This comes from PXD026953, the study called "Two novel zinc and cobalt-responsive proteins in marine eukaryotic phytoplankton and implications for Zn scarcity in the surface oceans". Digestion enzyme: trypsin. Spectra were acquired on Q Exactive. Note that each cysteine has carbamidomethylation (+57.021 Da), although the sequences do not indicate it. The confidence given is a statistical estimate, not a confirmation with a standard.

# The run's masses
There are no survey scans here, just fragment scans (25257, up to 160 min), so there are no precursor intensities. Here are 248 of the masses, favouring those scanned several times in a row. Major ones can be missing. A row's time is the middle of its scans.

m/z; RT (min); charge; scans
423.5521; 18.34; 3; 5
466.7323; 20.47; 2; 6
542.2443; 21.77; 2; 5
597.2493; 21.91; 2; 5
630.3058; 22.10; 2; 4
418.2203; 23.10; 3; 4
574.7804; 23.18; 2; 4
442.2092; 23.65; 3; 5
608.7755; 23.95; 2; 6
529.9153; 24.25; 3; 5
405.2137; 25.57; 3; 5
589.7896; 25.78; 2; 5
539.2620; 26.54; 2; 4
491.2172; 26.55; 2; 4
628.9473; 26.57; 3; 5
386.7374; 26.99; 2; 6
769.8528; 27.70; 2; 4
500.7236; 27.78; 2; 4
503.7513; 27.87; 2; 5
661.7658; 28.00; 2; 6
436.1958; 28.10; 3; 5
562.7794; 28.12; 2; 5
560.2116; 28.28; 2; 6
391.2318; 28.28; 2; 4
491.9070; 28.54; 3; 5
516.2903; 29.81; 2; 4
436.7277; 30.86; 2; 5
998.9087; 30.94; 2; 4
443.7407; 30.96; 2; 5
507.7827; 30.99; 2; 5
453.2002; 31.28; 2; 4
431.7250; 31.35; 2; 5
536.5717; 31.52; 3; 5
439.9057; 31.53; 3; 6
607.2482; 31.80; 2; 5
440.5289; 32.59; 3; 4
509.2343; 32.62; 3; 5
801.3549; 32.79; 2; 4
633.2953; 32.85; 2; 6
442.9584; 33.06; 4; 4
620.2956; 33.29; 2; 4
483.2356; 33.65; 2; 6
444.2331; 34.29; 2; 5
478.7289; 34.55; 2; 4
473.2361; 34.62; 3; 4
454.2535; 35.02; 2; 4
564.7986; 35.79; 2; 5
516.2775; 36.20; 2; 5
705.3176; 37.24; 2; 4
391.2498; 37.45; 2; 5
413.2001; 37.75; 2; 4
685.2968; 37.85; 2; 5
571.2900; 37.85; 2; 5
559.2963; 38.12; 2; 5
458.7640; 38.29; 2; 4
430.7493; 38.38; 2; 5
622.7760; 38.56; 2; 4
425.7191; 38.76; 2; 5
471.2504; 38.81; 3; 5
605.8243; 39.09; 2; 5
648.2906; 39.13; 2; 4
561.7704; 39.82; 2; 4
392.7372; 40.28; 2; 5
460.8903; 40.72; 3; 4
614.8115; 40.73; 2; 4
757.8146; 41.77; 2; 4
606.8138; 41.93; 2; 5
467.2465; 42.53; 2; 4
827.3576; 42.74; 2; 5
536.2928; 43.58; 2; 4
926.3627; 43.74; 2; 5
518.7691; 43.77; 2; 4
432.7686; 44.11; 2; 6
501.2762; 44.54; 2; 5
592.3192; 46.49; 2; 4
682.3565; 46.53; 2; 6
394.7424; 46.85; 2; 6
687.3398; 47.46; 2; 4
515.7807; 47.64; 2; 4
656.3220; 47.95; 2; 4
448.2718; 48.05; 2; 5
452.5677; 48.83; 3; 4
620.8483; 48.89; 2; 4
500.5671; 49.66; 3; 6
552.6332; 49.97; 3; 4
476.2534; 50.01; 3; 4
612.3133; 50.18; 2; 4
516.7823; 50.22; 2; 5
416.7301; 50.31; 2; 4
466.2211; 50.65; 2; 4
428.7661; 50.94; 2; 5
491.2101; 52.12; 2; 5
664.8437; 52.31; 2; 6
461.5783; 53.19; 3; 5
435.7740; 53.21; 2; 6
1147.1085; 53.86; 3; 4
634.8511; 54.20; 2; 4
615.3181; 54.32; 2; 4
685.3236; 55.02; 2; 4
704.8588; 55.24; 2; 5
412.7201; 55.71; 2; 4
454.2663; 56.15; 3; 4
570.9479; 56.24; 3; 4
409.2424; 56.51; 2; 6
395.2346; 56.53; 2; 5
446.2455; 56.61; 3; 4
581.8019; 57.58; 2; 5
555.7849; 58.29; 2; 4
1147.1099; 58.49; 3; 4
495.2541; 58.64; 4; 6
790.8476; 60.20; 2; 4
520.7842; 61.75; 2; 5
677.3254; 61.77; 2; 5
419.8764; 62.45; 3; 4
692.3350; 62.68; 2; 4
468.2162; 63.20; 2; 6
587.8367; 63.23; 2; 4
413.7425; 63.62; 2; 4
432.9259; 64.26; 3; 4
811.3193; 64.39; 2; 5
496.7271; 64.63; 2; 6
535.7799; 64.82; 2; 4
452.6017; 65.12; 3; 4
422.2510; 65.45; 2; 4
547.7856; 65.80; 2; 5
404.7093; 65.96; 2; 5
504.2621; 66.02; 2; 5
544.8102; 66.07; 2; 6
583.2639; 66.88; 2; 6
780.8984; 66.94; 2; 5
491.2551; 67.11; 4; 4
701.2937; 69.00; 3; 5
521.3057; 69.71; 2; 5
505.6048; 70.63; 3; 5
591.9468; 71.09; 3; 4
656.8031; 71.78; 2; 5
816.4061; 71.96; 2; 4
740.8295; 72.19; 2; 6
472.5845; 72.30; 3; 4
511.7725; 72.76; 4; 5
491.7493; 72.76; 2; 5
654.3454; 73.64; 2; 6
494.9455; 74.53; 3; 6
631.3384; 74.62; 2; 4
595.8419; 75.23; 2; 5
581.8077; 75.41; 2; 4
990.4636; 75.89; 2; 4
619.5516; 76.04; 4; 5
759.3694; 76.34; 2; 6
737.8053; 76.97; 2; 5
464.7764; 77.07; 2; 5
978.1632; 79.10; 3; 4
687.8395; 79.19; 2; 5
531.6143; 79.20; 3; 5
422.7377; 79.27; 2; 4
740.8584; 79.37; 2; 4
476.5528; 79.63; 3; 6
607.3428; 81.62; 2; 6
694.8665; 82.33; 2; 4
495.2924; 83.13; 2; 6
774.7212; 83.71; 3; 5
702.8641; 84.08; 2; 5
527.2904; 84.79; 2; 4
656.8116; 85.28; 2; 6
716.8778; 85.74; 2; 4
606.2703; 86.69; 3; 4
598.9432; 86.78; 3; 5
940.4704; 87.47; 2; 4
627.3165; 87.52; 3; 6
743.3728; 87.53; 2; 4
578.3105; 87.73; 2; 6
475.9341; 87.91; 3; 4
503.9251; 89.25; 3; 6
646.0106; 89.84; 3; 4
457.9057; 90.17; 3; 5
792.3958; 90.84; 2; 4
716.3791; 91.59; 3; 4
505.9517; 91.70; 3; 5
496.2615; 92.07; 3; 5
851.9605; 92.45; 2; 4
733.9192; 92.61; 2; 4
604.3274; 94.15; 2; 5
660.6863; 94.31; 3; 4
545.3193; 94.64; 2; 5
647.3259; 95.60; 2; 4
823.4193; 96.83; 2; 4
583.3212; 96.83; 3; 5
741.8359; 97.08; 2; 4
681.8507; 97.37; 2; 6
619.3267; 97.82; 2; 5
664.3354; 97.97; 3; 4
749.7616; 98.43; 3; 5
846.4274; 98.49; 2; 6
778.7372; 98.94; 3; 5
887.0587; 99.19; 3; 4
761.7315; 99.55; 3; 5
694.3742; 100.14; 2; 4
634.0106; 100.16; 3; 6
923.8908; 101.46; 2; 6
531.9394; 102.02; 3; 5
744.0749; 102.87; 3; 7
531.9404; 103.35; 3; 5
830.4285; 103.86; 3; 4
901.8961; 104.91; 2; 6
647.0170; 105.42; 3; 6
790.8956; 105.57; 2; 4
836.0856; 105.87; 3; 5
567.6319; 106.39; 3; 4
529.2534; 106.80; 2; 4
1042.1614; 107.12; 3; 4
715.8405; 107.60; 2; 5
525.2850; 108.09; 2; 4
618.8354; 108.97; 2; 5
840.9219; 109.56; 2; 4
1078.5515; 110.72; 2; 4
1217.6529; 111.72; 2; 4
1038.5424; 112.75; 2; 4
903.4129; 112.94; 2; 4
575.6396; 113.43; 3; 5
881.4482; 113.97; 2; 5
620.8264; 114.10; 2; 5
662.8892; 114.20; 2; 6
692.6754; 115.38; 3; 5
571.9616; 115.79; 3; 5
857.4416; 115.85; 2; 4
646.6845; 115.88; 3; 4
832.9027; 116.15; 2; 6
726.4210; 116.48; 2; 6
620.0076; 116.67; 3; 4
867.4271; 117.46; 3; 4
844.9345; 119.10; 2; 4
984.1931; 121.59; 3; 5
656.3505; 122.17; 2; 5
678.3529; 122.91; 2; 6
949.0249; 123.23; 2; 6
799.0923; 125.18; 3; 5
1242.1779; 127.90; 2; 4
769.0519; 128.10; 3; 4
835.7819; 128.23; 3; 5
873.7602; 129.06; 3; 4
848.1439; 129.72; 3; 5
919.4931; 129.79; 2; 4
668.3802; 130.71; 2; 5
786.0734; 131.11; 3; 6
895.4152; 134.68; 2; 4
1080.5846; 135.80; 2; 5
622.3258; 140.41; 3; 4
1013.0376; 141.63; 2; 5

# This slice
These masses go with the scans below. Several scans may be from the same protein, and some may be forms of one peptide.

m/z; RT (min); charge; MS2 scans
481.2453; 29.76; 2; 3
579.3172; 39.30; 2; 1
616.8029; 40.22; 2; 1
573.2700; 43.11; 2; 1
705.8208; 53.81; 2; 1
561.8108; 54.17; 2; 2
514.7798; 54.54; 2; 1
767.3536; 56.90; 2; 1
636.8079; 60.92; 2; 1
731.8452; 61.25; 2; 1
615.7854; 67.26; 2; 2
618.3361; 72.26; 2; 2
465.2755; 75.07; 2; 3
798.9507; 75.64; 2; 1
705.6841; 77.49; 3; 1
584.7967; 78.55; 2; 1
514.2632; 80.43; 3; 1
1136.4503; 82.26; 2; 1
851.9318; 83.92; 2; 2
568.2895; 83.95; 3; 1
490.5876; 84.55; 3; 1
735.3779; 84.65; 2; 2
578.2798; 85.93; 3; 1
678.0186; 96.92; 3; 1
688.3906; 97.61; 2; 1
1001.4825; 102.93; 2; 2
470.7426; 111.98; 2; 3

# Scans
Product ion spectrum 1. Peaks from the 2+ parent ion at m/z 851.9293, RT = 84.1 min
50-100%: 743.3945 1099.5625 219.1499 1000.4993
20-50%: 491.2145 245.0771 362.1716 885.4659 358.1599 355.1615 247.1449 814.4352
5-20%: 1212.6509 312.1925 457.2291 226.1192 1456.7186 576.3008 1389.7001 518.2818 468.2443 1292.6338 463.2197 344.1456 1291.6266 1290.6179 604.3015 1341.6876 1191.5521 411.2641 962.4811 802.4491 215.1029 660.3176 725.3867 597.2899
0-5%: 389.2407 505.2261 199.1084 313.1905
Call: FVDEIVDAAPQELEK - confident
Protein: Uncharacterized protein (THAPSDRAFT_22027, B8BWJ6, Thalassiosira pseudonana)
Peak labels: 389.2407 y3+; 518.2818 y4+; 743.3945 y6+; 814.4352 y7+; 885.4659 y8+; 1000.4993 y9+; 1099.5625 y10+; 1212.6509 y11+; 1341.6876 y12+; 1456.7186 y13+; 247.1449 b2+; 362.1716 b3+; 491.2145 b4+; 604.3015 b5+; 725.3867 y6-H2O+; 219.1499 a2+; 463.2197 a4+; 576.3008 a5+; 215.1029 int(VD); 226.1192 int(PQ); 245.0771 int(DE); 344.1456 int(VDE); 355.1615 int(PQE); 358.1599 int(DEI); 457.2291 int(VDEI); 468.2443 int(PQEL); 597.2899 int(PQELE)

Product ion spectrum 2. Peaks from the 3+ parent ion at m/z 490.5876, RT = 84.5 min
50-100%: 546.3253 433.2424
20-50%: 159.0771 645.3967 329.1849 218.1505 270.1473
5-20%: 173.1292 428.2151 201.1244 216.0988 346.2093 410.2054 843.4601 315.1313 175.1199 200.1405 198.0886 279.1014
Call: SASSLYDTVLSQAK - probable
Protein: Uncharacterized protein (THAPSDRAFT_5785, B8C3W3, Thalassiosira pseudonana)
Peak labels: 218.1505 y2+; 346.2093 y3+; 433.2424 y4+; 546.3253 y5+; 645.3967 y6+; 159.0771 b2+; 200.1405 y2-H2O+; 201.1244 y2-NH3+; 329.1849 y3-NH3+; 843.4601 y8-H2O+; 315.1313 b4-H2O+; 428.2151 b5-H2O+; 198.0886 int(SQ-H2O); 216.0988 int(SQ)

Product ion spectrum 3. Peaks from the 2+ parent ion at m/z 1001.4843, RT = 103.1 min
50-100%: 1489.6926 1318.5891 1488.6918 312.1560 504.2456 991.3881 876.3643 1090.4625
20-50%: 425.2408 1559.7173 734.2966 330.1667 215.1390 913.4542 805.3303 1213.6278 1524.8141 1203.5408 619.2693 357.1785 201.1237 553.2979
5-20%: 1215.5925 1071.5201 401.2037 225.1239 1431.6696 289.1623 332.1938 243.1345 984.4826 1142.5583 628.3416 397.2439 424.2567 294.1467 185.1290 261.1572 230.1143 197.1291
Call: ELSLAGIDLVDAADDGDANK - confident
Protein: PBP domain-containing protein (THAPSDRAFT_262506, B8C2R7, Thalassiosira pseudonana)
Peak labels: 261.1572 y2+; 332.1938 y3+; 504.2456 y5+; 619.2693 y6+; 734.2966 y7+; 805.3303 y8+; 876.3643 y9+; 991.3881 y10+; 1090.4625 y11+; 1203.5408 y12+; 1318.5891 y13+; 1431.6696 y14+; 1488.6918 y15+; 1559.7173 y16+; 243.1345 b2+; 330.1667 b3+; 225.1239 b2-H2O+; 312.1560 b3-H2O+; 425.2408 b4-H2O+; 553.2979 b6-H2O+; 215.1390 a2+; 185.1290 int(LA); 201.1237 int(LS); 357.1785 int(AGID); 1489.6926 y15+ M+1

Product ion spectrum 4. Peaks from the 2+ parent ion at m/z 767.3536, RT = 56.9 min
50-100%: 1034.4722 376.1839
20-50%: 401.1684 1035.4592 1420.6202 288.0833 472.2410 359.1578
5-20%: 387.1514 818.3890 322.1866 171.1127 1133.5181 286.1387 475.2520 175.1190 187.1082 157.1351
Call: IGDDVSEDDLVNDK - probable
Protein: AMP-dependent synthetase/ligase domain-containing protein (THAPSDRAFT_262242, B8BZX2, Thalassiosira pseudonana)
Peak labels: 376.1839 y3+; 475.2520 y4+; 818.3890 y7+; 1034.4722 y9+; 1133.5181 y10+; 1420.6202 y13+; 171.1127 b2+; 286.1387 b3+; 401.1684 b4+; 359.1578 y3-NH3+; 187.1082 int(VS); 288.0833 int(GDD); 387.1514 int(GDDV)

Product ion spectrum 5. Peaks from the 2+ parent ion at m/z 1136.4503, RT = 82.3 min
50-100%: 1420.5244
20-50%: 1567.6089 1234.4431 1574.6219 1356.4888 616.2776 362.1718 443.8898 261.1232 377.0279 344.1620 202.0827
Call: NSPYTAAFWTCSDCSETM[Oxidation]K - possible
Protein: Xanthine uracil permease (THAPSDRAFT_13485, B8CGC1, Thalassiosira pseudonana), if the peptide is right
Peak labels: 1234.4431 y10+; 1420.5244 y11+; 1567.6089 y12+; 202.0827 b2+; 1574.6219 y13-CH4SO+; 616.2776 b6-H2O+; 261.1232 int(PY); 344.1620 int(PYT-H2O); 362.1718 int(PYT)

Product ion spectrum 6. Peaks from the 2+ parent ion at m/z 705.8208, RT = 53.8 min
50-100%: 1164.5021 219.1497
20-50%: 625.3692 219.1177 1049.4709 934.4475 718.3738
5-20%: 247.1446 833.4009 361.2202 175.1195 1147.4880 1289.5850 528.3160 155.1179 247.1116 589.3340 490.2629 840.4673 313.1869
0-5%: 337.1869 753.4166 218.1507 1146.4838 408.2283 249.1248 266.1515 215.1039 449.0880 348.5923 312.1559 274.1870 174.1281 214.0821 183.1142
Call: FVDDTDEVESVR - confident
Protein: Dihydrolipoamide acetyltransferase component of pyruvate dehydrogenase complex (THAPSDRAFT_36291, B8C8C2, Thalassiosira pseudonana)
Peak labels: 175.1195 y1+; 274.1870 y2+; 361.2202 y3+; 490.2629 y4+; 589.3340 y5+; 718.3738 y6+; 833.4009 y7+; 934.4475 y8+; 1049.4709 y9+; 1164.5021 y10+; 247.1446 b2+; 1146.4838 y10-H2O+; 219.1497 a2+; 215.1039 int(VD)

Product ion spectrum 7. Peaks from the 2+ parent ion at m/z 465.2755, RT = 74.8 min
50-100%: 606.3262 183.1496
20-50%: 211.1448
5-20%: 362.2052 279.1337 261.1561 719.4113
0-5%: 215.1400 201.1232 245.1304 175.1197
Call: LPIPFTNK - confident
Protein: Xanthine uracil permease (THAPSDRAFT_13485, B8CGC1, Thalassiosira pseudonana)
Peak labels: 261.1561 y2+; 362.2052 y3+; 606.3262 y5+; 719.4113 y6+; 211.1448 b2+; 183.1496 a2+; 245.1304 int(PF)

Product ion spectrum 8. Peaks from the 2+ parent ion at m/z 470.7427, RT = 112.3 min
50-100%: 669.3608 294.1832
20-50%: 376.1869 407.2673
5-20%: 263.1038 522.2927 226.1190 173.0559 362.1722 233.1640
Call: DGVFDLFK - confident
Protein: Uncharacterized protein (THAPSDRAFT_21726, B8BXM8, Thalassiosira pseudonana)
Peak labels: 294.1832 y2+; 407.2673 y3+; 522.2927 y4+; 669.3608 y5+; 173.0559 b2+; 263.1038 int(FD); 362.1722 int(VFD); 376.1869 int(FDL)

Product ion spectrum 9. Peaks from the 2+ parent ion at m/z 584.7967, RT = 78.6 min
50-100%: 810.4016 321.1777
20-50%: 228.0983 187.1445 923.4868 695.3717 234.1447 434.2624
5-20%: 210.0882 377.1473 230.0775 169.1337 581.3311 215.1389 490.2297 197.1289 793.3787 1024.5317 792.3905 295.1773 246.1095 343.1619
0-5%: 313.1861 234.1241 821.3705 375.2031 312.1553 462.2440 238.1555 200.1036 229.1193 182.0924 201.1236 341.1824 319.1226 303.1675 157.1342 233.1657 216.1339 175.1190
Call: GSTLDNFLSSK - confident
Protein: Uncharacterized protein (THAPSDRAFT_22027, B8BWJ6, Thalassiosira pseudonana)
Peak labels: 234.1447 y2+; 321.1777 y3+; 434.2624 y4+; 581.3311 y5+; 695.3717 y6+; 810.4016 y7+; 923.4868 y8+; 462.2440 y8++; 1024.5317 y9+; 246.1095 b3+; 216.1339 y2-H2O+; 303.1675 y3-H2O+; 792.3905 y7-H2O+; 793.3787 y7-NH3+; 228.0983 b3-H2O+; 341.1824 b4-H2O+; 187.1445 int(TL-CO); 197.1289 int(TL-H2O); 201.1236 int(LS); 215.1389 int(TL); 229.1193 int(LD); 230.0775 int(DN); 343.1619 int(LDN); 375.2031 int(NFL); 377.1473 int(DNF); 490.2297 int(LDNF)

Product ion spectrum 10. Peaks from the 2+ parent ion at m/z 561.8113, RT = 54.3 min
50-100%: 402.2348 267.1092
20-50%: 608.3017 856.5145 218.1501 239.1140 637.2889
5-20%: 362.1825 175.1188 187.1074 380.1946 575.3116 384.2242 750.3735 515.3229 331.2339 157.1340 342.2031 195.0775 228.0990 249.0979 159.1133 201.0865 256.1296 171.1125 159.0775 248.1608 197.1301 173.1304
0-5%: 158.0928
Call: HEIVEIPGTK - confident
Protein: Small ribosomal subunit protein uS8c (rps8, A0T0Y6, Thalassiosira pseudonana)
Peak labels: 248.1608 y2+; 402.2348 y4+; 515.3229 y5+; 856.5145 y8+; 267.1092 b2+; 380.1946 b3+; 608.3017 b5+; 384.2242 y4-H2O+; 249.0979 b2-H2O+; 362.1825 b3-H2O+; 239.1140 a2+; 159.0775 int(GT); 256.1296 int(PGT); 342.2031 int(EIV)

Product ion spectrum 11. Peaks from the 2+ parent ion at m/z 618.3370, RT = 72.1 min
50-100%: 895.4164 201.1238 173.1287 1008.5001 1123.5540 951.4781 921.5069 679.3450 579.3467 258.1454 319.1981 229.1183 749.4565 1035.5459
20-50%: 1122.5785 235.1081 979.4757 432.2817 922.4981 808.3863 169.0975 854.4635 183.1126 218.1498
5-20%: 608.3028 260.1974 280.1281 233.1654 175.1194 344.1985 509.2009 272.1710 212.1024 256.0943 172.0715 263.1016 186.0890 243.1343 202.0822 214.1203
Call: LSNGDGIFLTAK - confident
Protein: PBP domain-containing protein (THAPSDRAFT_262506, B8C2R7, Thalassiosira pseudonana)
Peak labels: 218.1498 y2+; 319.1981 y3+; 432.2817 y4+; 579.3467 y5+; 749.4565 y7+; 921.5069 y9+; 1035.5459 y10+; 1122.5785 y11+; 201.1238 b2+; 183.1126 b2-H2O+; 173.1287 a2+

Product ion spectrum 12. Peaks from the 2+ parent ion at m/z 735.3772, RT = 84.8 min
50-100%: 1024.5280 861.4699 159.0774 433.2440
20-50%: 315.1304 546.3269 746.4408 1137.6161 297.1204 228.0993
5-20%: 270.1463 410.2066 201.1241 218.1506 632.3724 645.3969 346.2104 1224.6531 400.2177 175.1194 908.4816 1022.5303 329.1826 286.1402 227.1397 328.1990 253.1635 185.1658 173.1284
The same neutral mass as scan 2, at another charge and at about the same time. Shared peaks include scan 2's b2+, y2+, y3+, y4+, y5+ and y6+.
Call: SASSLYDTVLSQAK - confident
Protein: Uncharacterized protein (THAPSDRAFT_5785, B8C3W3, Thalassiosira pseudonana)
Peak labels: 218.1506 y2+; 346.2104 y3+; 433.2440 y4+; 546.3269 y5+; 645.3969 y6+; 746.4408 y7+; 861.4699 y8+; 1024.5280 y9+; 1137.6161 y10+; 1224.6531 y11+; 159.0774 b2+; 201.1241 y2-NH3+; 328.1990 y3-H2O+; 329.1826 y3-NH3+; 228.0993 b3-H2O+; 315.1304 b4-H2O+; 400.2177 int(LSQA)

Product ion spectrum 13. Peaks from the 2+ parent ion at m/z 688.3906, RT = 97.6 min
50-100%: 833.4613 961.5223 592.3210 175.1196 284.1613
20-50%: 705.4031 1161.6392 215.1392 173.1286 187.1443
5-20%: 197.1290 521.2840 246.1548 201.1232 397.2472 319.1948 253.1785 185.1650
Call: ITSLQQLAQFAR - confident
Protein: Fe2OG dioxygenase domain-containing protein (THAPSDRAFT_1912, B8BSA1, Thalassiosira pseudonana)
Peak labels: 175.1196 y1+; 246.1548 y2+; 521.2840 y4+; 592.3210 y5+; 705.4031 y6+; 833.4613 y7+; 961.5223 y8+; 1161.6392 y10+; 215.1392 b2+; 197.1290 b2-H2O+; 284.1613 b3-H2O+; 397.2472 b4-H2O+; 187.1443 a2+; 173.1286 int(SL-CO); 201.1232 int(SL)

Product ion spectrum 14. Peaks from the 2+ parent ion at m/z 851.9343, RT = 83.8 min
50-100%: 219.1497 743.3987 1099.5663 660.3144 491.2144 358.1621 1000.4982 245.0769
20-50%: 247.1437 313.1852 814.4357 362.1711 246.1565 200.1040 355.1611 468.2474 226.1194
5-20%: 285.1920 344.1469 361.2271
The same precursor as scan 1 and at about the same time. The peaks in common include scan 1's b2+, b3+, b4+, y6+, y7+, y9+ and y10+.
Call: FVDEIVDAAPQELEK - confident
Protein: Uncharacterized protein (THAPSDRAFT_22027, B8BWJ6, Thalassiosira pseudonana)
Peak labels: 743.3987 y6+; 814.4357 y7+; 1000.4982 y9+; 1099.5663 y10+; 247.1437 b2+; 362.1711 b3+; 491.2144 b4+; 219.1497 a2+; 226.1194 int(PQ); 245.0769 int(DE); 344.1469 int(VDE); 355.1611 int(PQE); 358.1621 int(DEI); 468.2474 int(PQEL)

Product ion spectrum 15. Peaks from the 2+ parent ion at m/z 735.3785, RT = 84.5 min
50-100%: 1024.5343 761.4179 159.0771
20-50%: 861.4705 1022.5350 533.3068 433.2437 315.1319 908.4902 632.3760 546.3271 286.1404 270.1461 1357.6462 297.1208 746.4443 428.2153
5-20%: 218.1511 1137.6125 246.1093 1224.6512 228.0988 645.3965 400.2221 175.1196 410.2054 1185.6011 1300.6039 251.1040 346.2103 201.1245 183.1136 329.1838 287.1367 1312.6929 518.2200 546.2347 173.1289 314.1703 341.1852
The same neutral mass as scan 2, in a different charge state and at about the same time. Shared peaks include scan 2's b2+, y2+, y3+, y4+, y5+ and y6+.
Call: SASSLYDTVLSQAK - confident
Protein: Uncharacterized protein (THAPSDRAFT_5785, B8C3W3, Thalassiosira pseudonana)
Peak labels: 218.1511 y2+; 346.2103 y3+; 433.2437 y4+; 546.3271 y5+; 645.3965 y6+; 746.4443 y7+; 861.4705 y8+; 1024.5343 y9+; 1137.6125 y10+; 1224.6512 y11+; 159.0771 b2+; 246.1093 b3+; 201.1245 y2-NH3+; 329.1838 y3-NH3+; 228.0988 b3-H2O+; 315.1319 b4-H2O+; 428.2153 b5-H2O+; 287.1367 int(SQA); 400.2221 int(LSQA)

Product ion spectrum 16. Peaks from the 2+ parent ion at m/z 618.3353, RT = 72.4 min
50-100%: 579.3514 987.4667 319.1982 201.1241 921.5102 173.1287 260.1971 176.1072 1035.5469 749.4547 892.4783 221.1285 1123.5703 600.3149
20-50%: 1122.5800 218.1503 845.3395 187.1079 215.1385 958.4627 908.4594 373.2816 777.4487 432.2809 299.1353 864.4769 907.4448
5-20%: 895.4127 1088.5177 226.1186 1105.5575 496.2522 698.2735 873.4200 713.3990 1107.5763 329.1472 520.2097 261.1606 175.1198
Same precursor as scan 11 and at about the same time. The peaks in common include scan 11's y2+, y3+, y4+, y5+, y7+, y9+, y10+ and y11+.
Call: LSNGDGIFLTAK - confident
Protein: PBP domain-containing protein (THAPSDRAFT_262506, B8C2R7, Thalassiosira pseudonana)
Peak labels: 218.1503 y2+; 319.1982 y3+; 432.2809 y4+; 579.3514 y5+; 749.4547 y7+; 864.4769 y8+; 921.5102 y9+; 1035.5469 y10+; 1122.5800 y11+; 201.1241 b2+; 1105.5575 y11-NH3+; 173.1287 a2+; 215.1385 int(LT); 261.1606 int(IF)

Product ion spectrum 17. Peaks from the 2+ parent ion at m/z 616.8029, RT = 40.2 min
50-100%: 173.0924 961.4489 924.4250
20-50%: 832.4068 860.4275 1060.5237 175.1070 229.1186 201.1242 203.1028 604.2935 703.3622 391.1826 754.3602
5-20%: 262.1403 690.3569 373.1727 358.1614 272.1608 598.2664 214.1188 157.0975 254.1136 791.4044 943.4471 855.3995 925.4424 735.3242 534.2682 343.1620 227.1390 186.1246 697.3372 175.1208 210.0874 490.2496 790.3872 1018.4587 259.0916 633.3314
Call: TAVEEVNVEDK - confident
Protein: Uncharacterized protein (THAPSDRAFT_22027, B8BWJ6, Thalassiosira pseudonana)
Peak labels: 262.1403 y2+; 391.1826 y3+; 490.2496 y4+; 604.2935 y5+; 703.3622 y6+; 832.4068 y7+; 961.4489 y8+; 1060.5237 y9+; 173.0924 b2+; 272.1608 b3+; 373.1727 y3-H2O+; 186.1246 int(VN-CO); 201.1242 int(VE-CO); 214.1188 int(VN); 229.1186 int(VE); 259.0916 int(EE); 343.1620 int(EVN); 358.1614 int(VEE)

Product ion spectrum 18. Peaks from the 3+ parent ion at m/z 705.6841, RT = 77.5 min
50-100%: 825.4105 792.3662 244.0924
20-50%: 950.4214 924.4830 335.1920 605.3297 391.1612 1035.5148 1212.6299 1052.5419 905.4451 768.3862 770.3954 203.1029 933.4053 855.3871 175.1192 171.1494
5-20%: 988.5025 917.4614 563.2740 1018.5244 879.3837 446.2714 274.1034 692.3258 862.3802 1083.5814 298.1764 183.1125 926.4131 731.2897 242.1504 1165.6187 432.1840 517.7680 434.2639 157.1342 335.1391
Call: TTLNDGYNAIQVGYGNVSTK - confident
Protein: Large ribosomal subunit protein uL3c (rpl3, A0T0X2, Thalassiosira pseudonana)
Peak labels: 335.1920 y3+; 434.2639 y4+; 605.3297 y6+; 768.3862 y7+; 825.4105 y8+; 924.4830 y9+; 1052.5419 y10+; 1165.6187 y11+; 203.1029 b2+; 879.3837 b8+; 950.4214 b9+; 1035.5148 y10-NH3+; 517.7680 y10-H2O++; 298.1764 b3-H2O+; 933.4053 b9-NH3+; 242.1504 int(IQ)

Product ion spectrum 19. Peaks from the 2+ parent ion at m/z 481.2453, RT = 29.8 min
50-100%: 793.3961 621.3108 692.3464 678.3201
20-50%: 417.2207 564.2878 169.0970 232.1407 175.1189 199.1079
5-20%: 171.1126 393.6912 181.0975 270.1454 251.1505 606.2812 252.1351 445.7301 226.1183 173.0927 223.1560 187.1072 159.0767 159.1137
Call: APTAGFGGQR - confident
Protein: Transmembrane protein (THAPS_23571, B5YNL0, Thalassiosira pseudonana)
Peak labels: 175.1189 y1+; 417.2207 y4+; 564.2878 y5+; 621.3108 y6+; 692.3464 y7+; 793.3961 y8+; 445.7301 y9++; 169.0970 b2+; 270.1454 b3+; 252.1351 b3-H2O+; 171.1126 int(PT-CO); 173.0927 int(TA); 181.0975 int(PT-H2O); 199.1079 int(PT)

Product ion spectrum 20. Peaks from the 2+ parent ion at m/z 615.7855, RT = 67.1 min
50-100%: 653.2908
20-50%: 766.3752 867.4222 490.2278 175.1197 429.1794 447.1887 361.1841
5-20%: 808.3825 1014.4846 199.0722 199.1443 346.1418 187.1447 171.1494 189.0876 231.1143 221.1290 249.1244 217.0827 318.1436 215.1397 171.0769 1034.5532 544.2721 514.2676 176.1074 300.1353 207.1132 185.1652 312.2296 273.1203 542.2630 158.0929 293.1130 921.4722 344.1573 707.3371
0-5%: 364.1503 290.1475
Call: ESFTLYEADR - confident
Protein: PBP domain-containing protein (THAPSDRAFT_262506, B8C2R7, Thalassiosira pseudonana)
Peak labels: 175.1197 y1+; 290.1475 y2+; 361.1841 y3+; 490.2278 y4+; 653.2908 y5+; 766.3752 y6+; 867.4222 y7+; 1014.4846 y8+; 217.0827 b2+; 364.1503 b3+; 158.0929 y1-NH3+; 273.1203 y2-NH3+; 344.1573 y3-NH3+; 318.1436 y5-H2O++; 542.2630 y9-H2O++; 199.0722 b2-H2O+; 346.1418 b3-H2O+; 447.1887 b4-H2O+; 189.0876 a2+; 187.1447 int(TL-CO); 215.1397 int(TL); 221.1290 int(FT-CO); 231.1143 int(FT-H2O); 249.1244 int(FT); 293.1130 int(YE)

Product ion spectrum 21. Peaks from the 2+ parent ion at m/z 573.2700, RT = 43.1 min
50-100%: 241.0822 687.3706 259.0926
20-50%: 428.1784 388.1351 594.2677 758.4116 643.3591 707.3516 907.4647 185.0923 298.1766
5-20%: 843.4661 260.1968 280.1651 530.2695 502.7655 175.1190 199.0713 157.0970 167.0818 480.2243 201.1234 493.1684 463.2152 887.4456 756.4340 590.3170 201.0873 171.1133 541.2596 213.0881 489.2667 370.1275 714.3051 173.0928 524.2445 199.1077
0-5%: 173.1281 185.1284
Call: [Acetyl]-SEEAPTNDLK - confident
Protein: Small nuclear ribonucleoprotein Sm D2 (THAPSDRAFT_37430, B8CCM0, Thalassiosira pseudonana)
Peak labels: 260.1968 y2+; 489.2667 y4+; 590.3170 y5+; 687.3706 y6+; 758.4116 y7+; 887.4456 y8+; 259.0926 b2+; 388.1351 b3+; 241.0822 b2-H2O+; 370.1275 b3-H2O+; 171.1133 int(PT-CO); 173.0928 int(EA-CO); 199.1077 int(PT); 201.0873 int(EA); 428.1784 int(PTND); 541.2596 int(PTNDL)

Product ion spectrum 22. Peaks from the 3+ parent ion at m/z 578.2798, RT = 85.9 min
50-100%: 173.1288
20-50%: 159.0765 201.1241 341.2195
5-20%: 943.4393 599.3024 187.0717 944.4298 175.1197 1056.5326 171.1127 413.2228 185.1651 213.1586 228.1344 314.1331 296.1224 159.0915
Call: SLDPTYIESQWTHR - probable
Protein: Transmembrane protein (THAPSDRAFT_25523, B8LDN5, Thalassiosira pseudonana)
Peak labels: 175.1197 y1+; 413.2228 y3+; 599.3024 y4+; 943.4393 y7+; 1056.5326 y8+; 201.1241 b2+; 173.1288 a2+; 296.1224 int(DPT-H2O); 314.1331 int(DPT); 159.0915 immonium W

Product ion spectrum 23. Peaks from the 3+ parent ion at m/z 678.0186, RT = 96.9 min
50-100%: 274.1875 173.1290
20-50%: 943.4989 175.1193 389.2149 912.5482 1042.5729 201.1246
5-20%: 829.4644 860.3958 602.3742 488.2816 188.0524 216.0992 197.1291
Call: SLTGGDAQFLVNNNLVDVR - probable
Protein: Uncharacterized protein (THAPSDRAFT_22027, B8BWJ6, Thalassiosira pseudonana)
Peak labels: 175.1193 y1+; 274.1875 y2+; 389.2149 y3+; 488.2816 y4+; 829.4644 y7+; 943.4989 y8+; 1042.5729 y9+; 201.1246 b2+; 173.1290 a2+; 216.0992 int(TGG)

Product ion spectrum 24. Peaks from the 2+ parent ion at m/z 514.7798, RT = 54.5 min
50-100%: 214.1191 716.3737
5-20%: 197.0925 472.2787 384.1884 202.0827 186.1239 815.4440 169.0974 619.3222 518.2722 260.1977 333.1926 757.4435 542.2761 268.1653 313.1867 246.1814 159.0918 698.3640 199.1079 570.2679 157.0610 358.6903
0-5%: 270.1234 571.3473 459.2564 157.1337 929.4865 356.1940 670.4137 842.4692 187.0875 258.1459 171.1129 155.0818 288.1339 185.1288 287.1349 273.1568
Call: VNVPTGQWK - confident
Protein: Uncharacterized protein (THAPSDRAFT_21726, B8BXM8, Thalassiosira pseudonana)
Peak labels: 333.1926 y2+; 518.2722 y4+; 619.3222 y5+; 716.3737 y6+; 358.6903 y6++; 815.4440 y7+; 929.4865 y8+; 214.1191 b2+; 313.1867 b3+; 698.3640 y6-H2O+; 197.0925 b2-NH3+; 186.1239 a2+; 171.1129 int(PT-CO); 199.1079 int(PT); 287.1349 int(TGQ); 384.1884 int(PTGQ); 570.2679 int(PTGQW); 159.0918 immonium W

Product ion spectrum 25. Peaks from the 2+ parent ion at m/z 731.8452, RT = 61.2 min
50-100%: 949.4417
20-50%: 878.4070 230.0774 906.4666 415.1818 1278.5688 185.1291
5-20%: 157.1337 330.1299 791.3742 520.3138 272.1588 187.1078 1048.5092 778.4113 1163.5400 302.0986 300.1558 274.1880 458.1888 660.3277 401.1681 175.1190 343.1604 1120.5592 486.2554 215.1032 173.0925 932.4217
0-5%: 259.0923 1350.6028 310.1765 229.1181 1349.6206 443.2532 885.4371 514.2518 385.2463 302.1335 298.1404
Call: LADDVASMQEEVR - confident
Protein: PBP domain-containing protein (THAPSDRAFT_262506, B8C2R7, Thalassiosira pseudonana)
Peak labels: 175.1190 y1+; 274.1880 y2+; 660.3277 y5+; 791.3742 y6+; 878.4070 y7+; 949.4417 y8+; 1048.5092 y9+; 1163.5400 y10+; 1278.5688 y11+; 185.1291 b2+; 300.1558 b3+; 415.1818 b4+; 514.2518 b5+; 932.4217 y8-NH3+; 157.1337 a2+; 272.1588 a3+; 486.2554 a5+; 187.1078 int(DV-CO); 215.1032 int(DV); 229.1181 int(EV); 259.0923 int(EE); 302.0986 int(ADD); 330.1299 int(DDV); 401.1681 int(ADDV)
Looks chimeric with: DNIDVGAGGGSPLYK, 2+, precursor 731.86. Ions: 230.0774 b2+; 310.1765 y2+; 343.1604 b3+; 458.1888 b4+; 520.3138 y4+; 778.4113 y8+; 906.4666 y10+; 1120.5592 y12+

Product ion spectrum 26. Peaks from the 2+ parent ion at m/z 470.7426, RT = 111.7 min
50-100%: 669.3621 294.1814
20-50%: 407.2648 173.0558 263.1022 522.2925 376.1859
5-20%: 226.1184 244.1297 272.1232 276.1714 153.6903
The same precursor as scan 8. Recurring here: scan 8's b2+, y2+, y3+, y4+ and y5+.
Call: DGVFDLFK - confident
Protein: Uncharacterized protein (THAPSDRAFT_21726, B8BXM8, Thalassiosira pseudonana)
Peak labels: 294.1814 y2+; 407.2648 y3+; 522.2925 y4+; 669.3621 y5+; 173.0558 b2+; 272.1232 b3+; 276.1714 y2-H2O+; 244.1297 a3+; 263.1022 int(FD); 376.1859 int(FDL)

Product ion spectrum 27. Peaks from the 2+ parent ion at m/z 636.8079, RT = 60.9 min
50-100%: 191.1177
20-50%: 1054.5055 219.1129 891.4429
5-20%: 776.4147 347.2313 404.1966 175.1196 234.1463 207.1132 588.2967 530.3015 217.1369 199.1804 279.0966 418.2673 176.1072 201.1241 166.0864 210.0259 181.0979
Call: AFYDTEQALSK - confident
Protein: Aspartate-ammonia ligase (ASA, B8CCA0, Thalassiosira pseudonana)
Peak labels: 234.1463 y2+; 347.2313 y3+; 418.2673 y4+; 776.4147 y7+; 891.4429 y8+; 1054.5055 y9+; 219.1129 b2+; 191.1177 a2+; 201.1241 int(LS); 279.0966 int(YD)

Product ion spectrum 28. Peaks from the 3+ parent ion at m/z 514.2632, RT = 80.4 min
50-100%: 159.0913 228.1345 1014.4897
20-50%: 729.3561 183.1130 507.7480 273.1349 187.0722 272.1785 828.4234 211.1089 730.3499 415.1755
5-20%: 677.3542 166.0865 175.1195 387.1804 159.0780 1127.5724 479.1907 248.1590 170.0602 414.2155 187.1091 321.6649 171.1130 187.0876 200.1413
Call: LNWLGEVSHDAATK - confident
Protein: Uncharacterized protein (THAPSDRAFT_21726, B8BXM8, Thalassiosira pseudonana)
Peak labels: 248.1590 y2+; 321.6649 y6++; 729.3561 y7+; 828.4234 y8+; 1014.4897 y10+; 507.7480 y10++; 1127.5724 y11+; 228.1345 b2+; 414.2155 b3+; 187.1091 y4-NH3++; 211.1089 b2-NH3+; 200.1413 a2+; 159.0780 int(GE-CO); 171.1130 int(LG); 187.0722 int(GE); 159.0913 immonium W

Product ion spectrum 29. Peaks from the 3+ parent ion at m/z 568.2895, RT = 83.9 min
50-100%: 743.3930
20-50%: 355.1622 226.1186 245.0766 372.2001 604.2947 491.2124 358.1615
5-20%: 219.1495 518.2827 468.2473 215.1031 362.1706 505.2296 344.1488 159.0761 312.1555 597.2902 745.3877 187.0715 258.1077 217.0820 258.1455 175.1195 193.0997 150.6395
Same neutral mass as scan 1, at another charge and at about the same time. Shared peaks include that scan's b3+, b4+, b5+, y4+ and y6+.
Call: FVDEIVDAAPQELEK - probable
Protein: Uncharacterized protein (THAPSDRAFT_22027, B8BWJ6, Thalassiosira pseudonana)
Peak labels: 518.2827 y4+; 743.3930 y6+; 372.2001 y6++; 362.1706 b3+; 491.2124 b4+; 604.2947 b5+; 258.1455 y2-H2O+; 219.1495 a2+; 159.0761 int(DA-CO); 187.0715 int(DA); 215.1031 int(VD); 217.0820 int(DE-CO); 226.1186 int(PQ); 245.0766 int(DE); 258.1077 int(QE); 355.1622 int(PQE); 358.1615 int(DEI); 468.2473 int(PQEL); 597.2902 int(PQELE)

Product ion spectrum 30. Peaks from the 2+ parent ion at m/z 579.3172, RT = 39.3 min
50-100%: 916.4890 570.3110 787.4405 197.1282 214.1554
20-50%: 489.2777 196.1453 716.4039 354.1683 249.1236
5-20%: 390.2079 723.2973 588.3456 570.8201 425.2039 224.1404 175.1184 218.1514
Call: QIEAQVVTNR - confident
Protein: EF-hand domain-containing protein (THAPSDRAFT_8979, B8CA14, Thalassiosira pseudonana)
Peak labels: 175.1184 y1+; 390.2079 y3+; 489.2777 y4+; 588.3456 y5+; 716.4039 y6+; 787.4405 y7+; 916.4890 y8+; 224.1404 b2-H2O+; 354.1683 b3-NH3+; 425.2039 b4-NH3+; 214.1554 a2+; 570.3110 precursor-H2O++

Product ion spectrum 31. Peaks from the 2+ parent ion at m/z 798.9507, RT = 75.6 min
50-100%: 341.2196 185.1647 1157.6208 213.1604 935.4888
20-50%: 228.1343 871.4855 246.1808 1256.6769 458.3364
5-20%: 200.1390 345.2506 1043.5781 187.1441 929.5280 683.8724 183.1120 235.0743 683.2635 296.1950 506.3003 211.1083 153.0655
Call: IVQVNNDENILVVK - confident
Protein: Large ribosomal subunit protein uL3c (rpl3, A0T0X2, Thalassiosira pseudonana)
Peak labels: 246.1808 y2+; 345.2506 y3+; 458.3364 y4+; 929.5280 y8+; 1043.5781 y9+; 1157.6208 y10+; 1256.6769 y11+; 213.1604 b2+; 341.2196 b3+; 683.8724 y12-H2O++; 185.1647 a2+; 200.1390 int(VQ-CO); 228.1343 int(VQ)

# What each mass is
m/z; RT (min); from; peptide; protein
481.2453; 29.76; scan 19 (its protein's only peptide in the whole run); APTAGFGGQR; Transmembrane protein (B5YNL0) (rests on one peptide)
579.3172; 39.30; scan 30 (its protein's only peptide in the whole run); QIEAQVVTNR; EF-hand domain-containing protein (B8CA14) (rests on one peptide)
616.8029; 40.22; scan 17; TAVEEVNVEDK; Uncharacterized protein (B8BWJ6)
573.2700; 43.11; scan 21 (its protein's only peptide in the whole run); [Acetyl]-SEEAPTNDLK; Small nuclear ribonucleoprotein Sm D2 (B8CCM0) (rests on one peptide)
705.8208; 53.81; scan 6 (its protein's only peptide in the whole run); FVDDTDEVESVR; Dihydrolipoamide acetyltransferase component of pyruvate dehydrogenase complex (B8C8C2) (rests on one peptide)
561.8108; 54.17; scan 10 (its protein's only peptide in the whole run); HEIVEIPGTK; rps8 (rests on one peptide)
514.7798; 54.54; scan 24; VNVPTGQWK; Uncharacterized protein (B8BXM8)
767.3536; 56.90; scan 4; IGDDVSEDDLVNDK; AMP-dependent synthetase/ligase domain-containing protein (B8BZX2)
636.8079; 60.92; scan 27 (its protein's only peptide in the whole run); AFYDTEQALSK; ASA (rests on one peptide)
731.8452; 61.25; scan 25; LADDVASMQEEVR; PBP domain-containing protein (B8C2R7)
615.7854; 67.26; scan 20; ESFTLYEADR; PBP domain-containing protein (B8C2R7)
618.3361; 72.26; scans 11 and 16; LSNGDGIFLTAK; PBP domain-containing protein (B8C2R7)
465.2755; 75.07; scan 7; LPIPFTNK; Xanthine uracil permease (B8CGC1)
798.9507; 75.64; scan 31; IVQVNNDENILVVK; rpl3
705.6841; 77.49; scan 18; TTLNDGYNAIQVGYGNVSTK; rpl3
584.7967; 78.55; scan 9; GSTLDNFLSSK; Uncharacterized protein (B8BWJ6)
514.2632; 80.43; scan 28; LNWLGEVSHDAATK; Uncharacterized protein (B8BXM8)
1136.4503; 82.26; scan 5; NSPYTAAFWTCSDCSETM[Oxidation]K (uncertain); Xanthine uracil permease (B8CGC1), if the peptide is right
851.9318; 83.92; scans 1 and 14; FVDEIVDAAPQELEK; Uncharacterized protein (B8BWJ6)
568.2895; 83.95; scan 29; FVDEIVDAAPQELEK; Uncharacterized protein (B8BWJ6)
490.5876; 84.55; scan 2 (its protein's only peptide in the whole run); SASSLYDTVLSQAK; Uncharacterized protein (B8C3W3) (rests on one peptide)
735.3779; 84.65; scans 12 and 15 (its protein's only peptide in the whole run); SASSLYDTVLSQAK; Uncharacterized protein (B8C3W3) (rests on one peptide)
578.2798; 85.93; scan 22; SLDPTYIESQWTHR; Transmembrane protein (B8LDN5)
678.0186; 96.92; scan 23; SLTGGDAQFLVNNNLVDVR; Uncharacterized protein (B8BWJ6)
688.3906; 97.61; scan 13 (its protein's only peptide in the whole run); ITSLQQLAQFAR; Fe2OG dioxygenase domain-containing protein (B8BSA1) (rests on one peptide)
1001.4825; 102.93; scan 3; ELSLAGIDLVDAADDGDANK; PBP domain-containing protein (B8C2R7)
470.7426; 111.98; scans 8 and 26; DGVFDLFK; Uncharacterized protein (B8BXM8)

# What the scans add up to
- Scans 1, 9, 14, 17, 23 and 29: 4 peptides of Uncharacterized protein (THAPSDRAFT_22027, B8BWJ6, Thalassiosira pseudonana). These scans cover residues 186-204, 236-250, 277-287 and 366-376 of its 451 residues.
- Scans 3, 11, 16, 20 and 25: 4 peptides of PBP domain-containing protein (THAPSDRAFT_262506, B8C2R7, Thalassiosira pseudonana). These scans cover residues 239-250, 345-364 and 387-409 of its 449 residues.
- Scans 8, 24, 26 and 28: 3 peptides of Uncharacterized protein (THAPSDRAFT_21726, B8BXM8, Thalassiosira pseudonana). These scans cover residues 81-97 and 125-138 of its 259 residues.
- Scans 18 and 31: 2 peptides of Large ribosomal subunit protein uL3c (rpl3, A0T0X2, Thalassiosira pseudonana). These scans cover residues 40-59 and 177-190 of its 207 residues.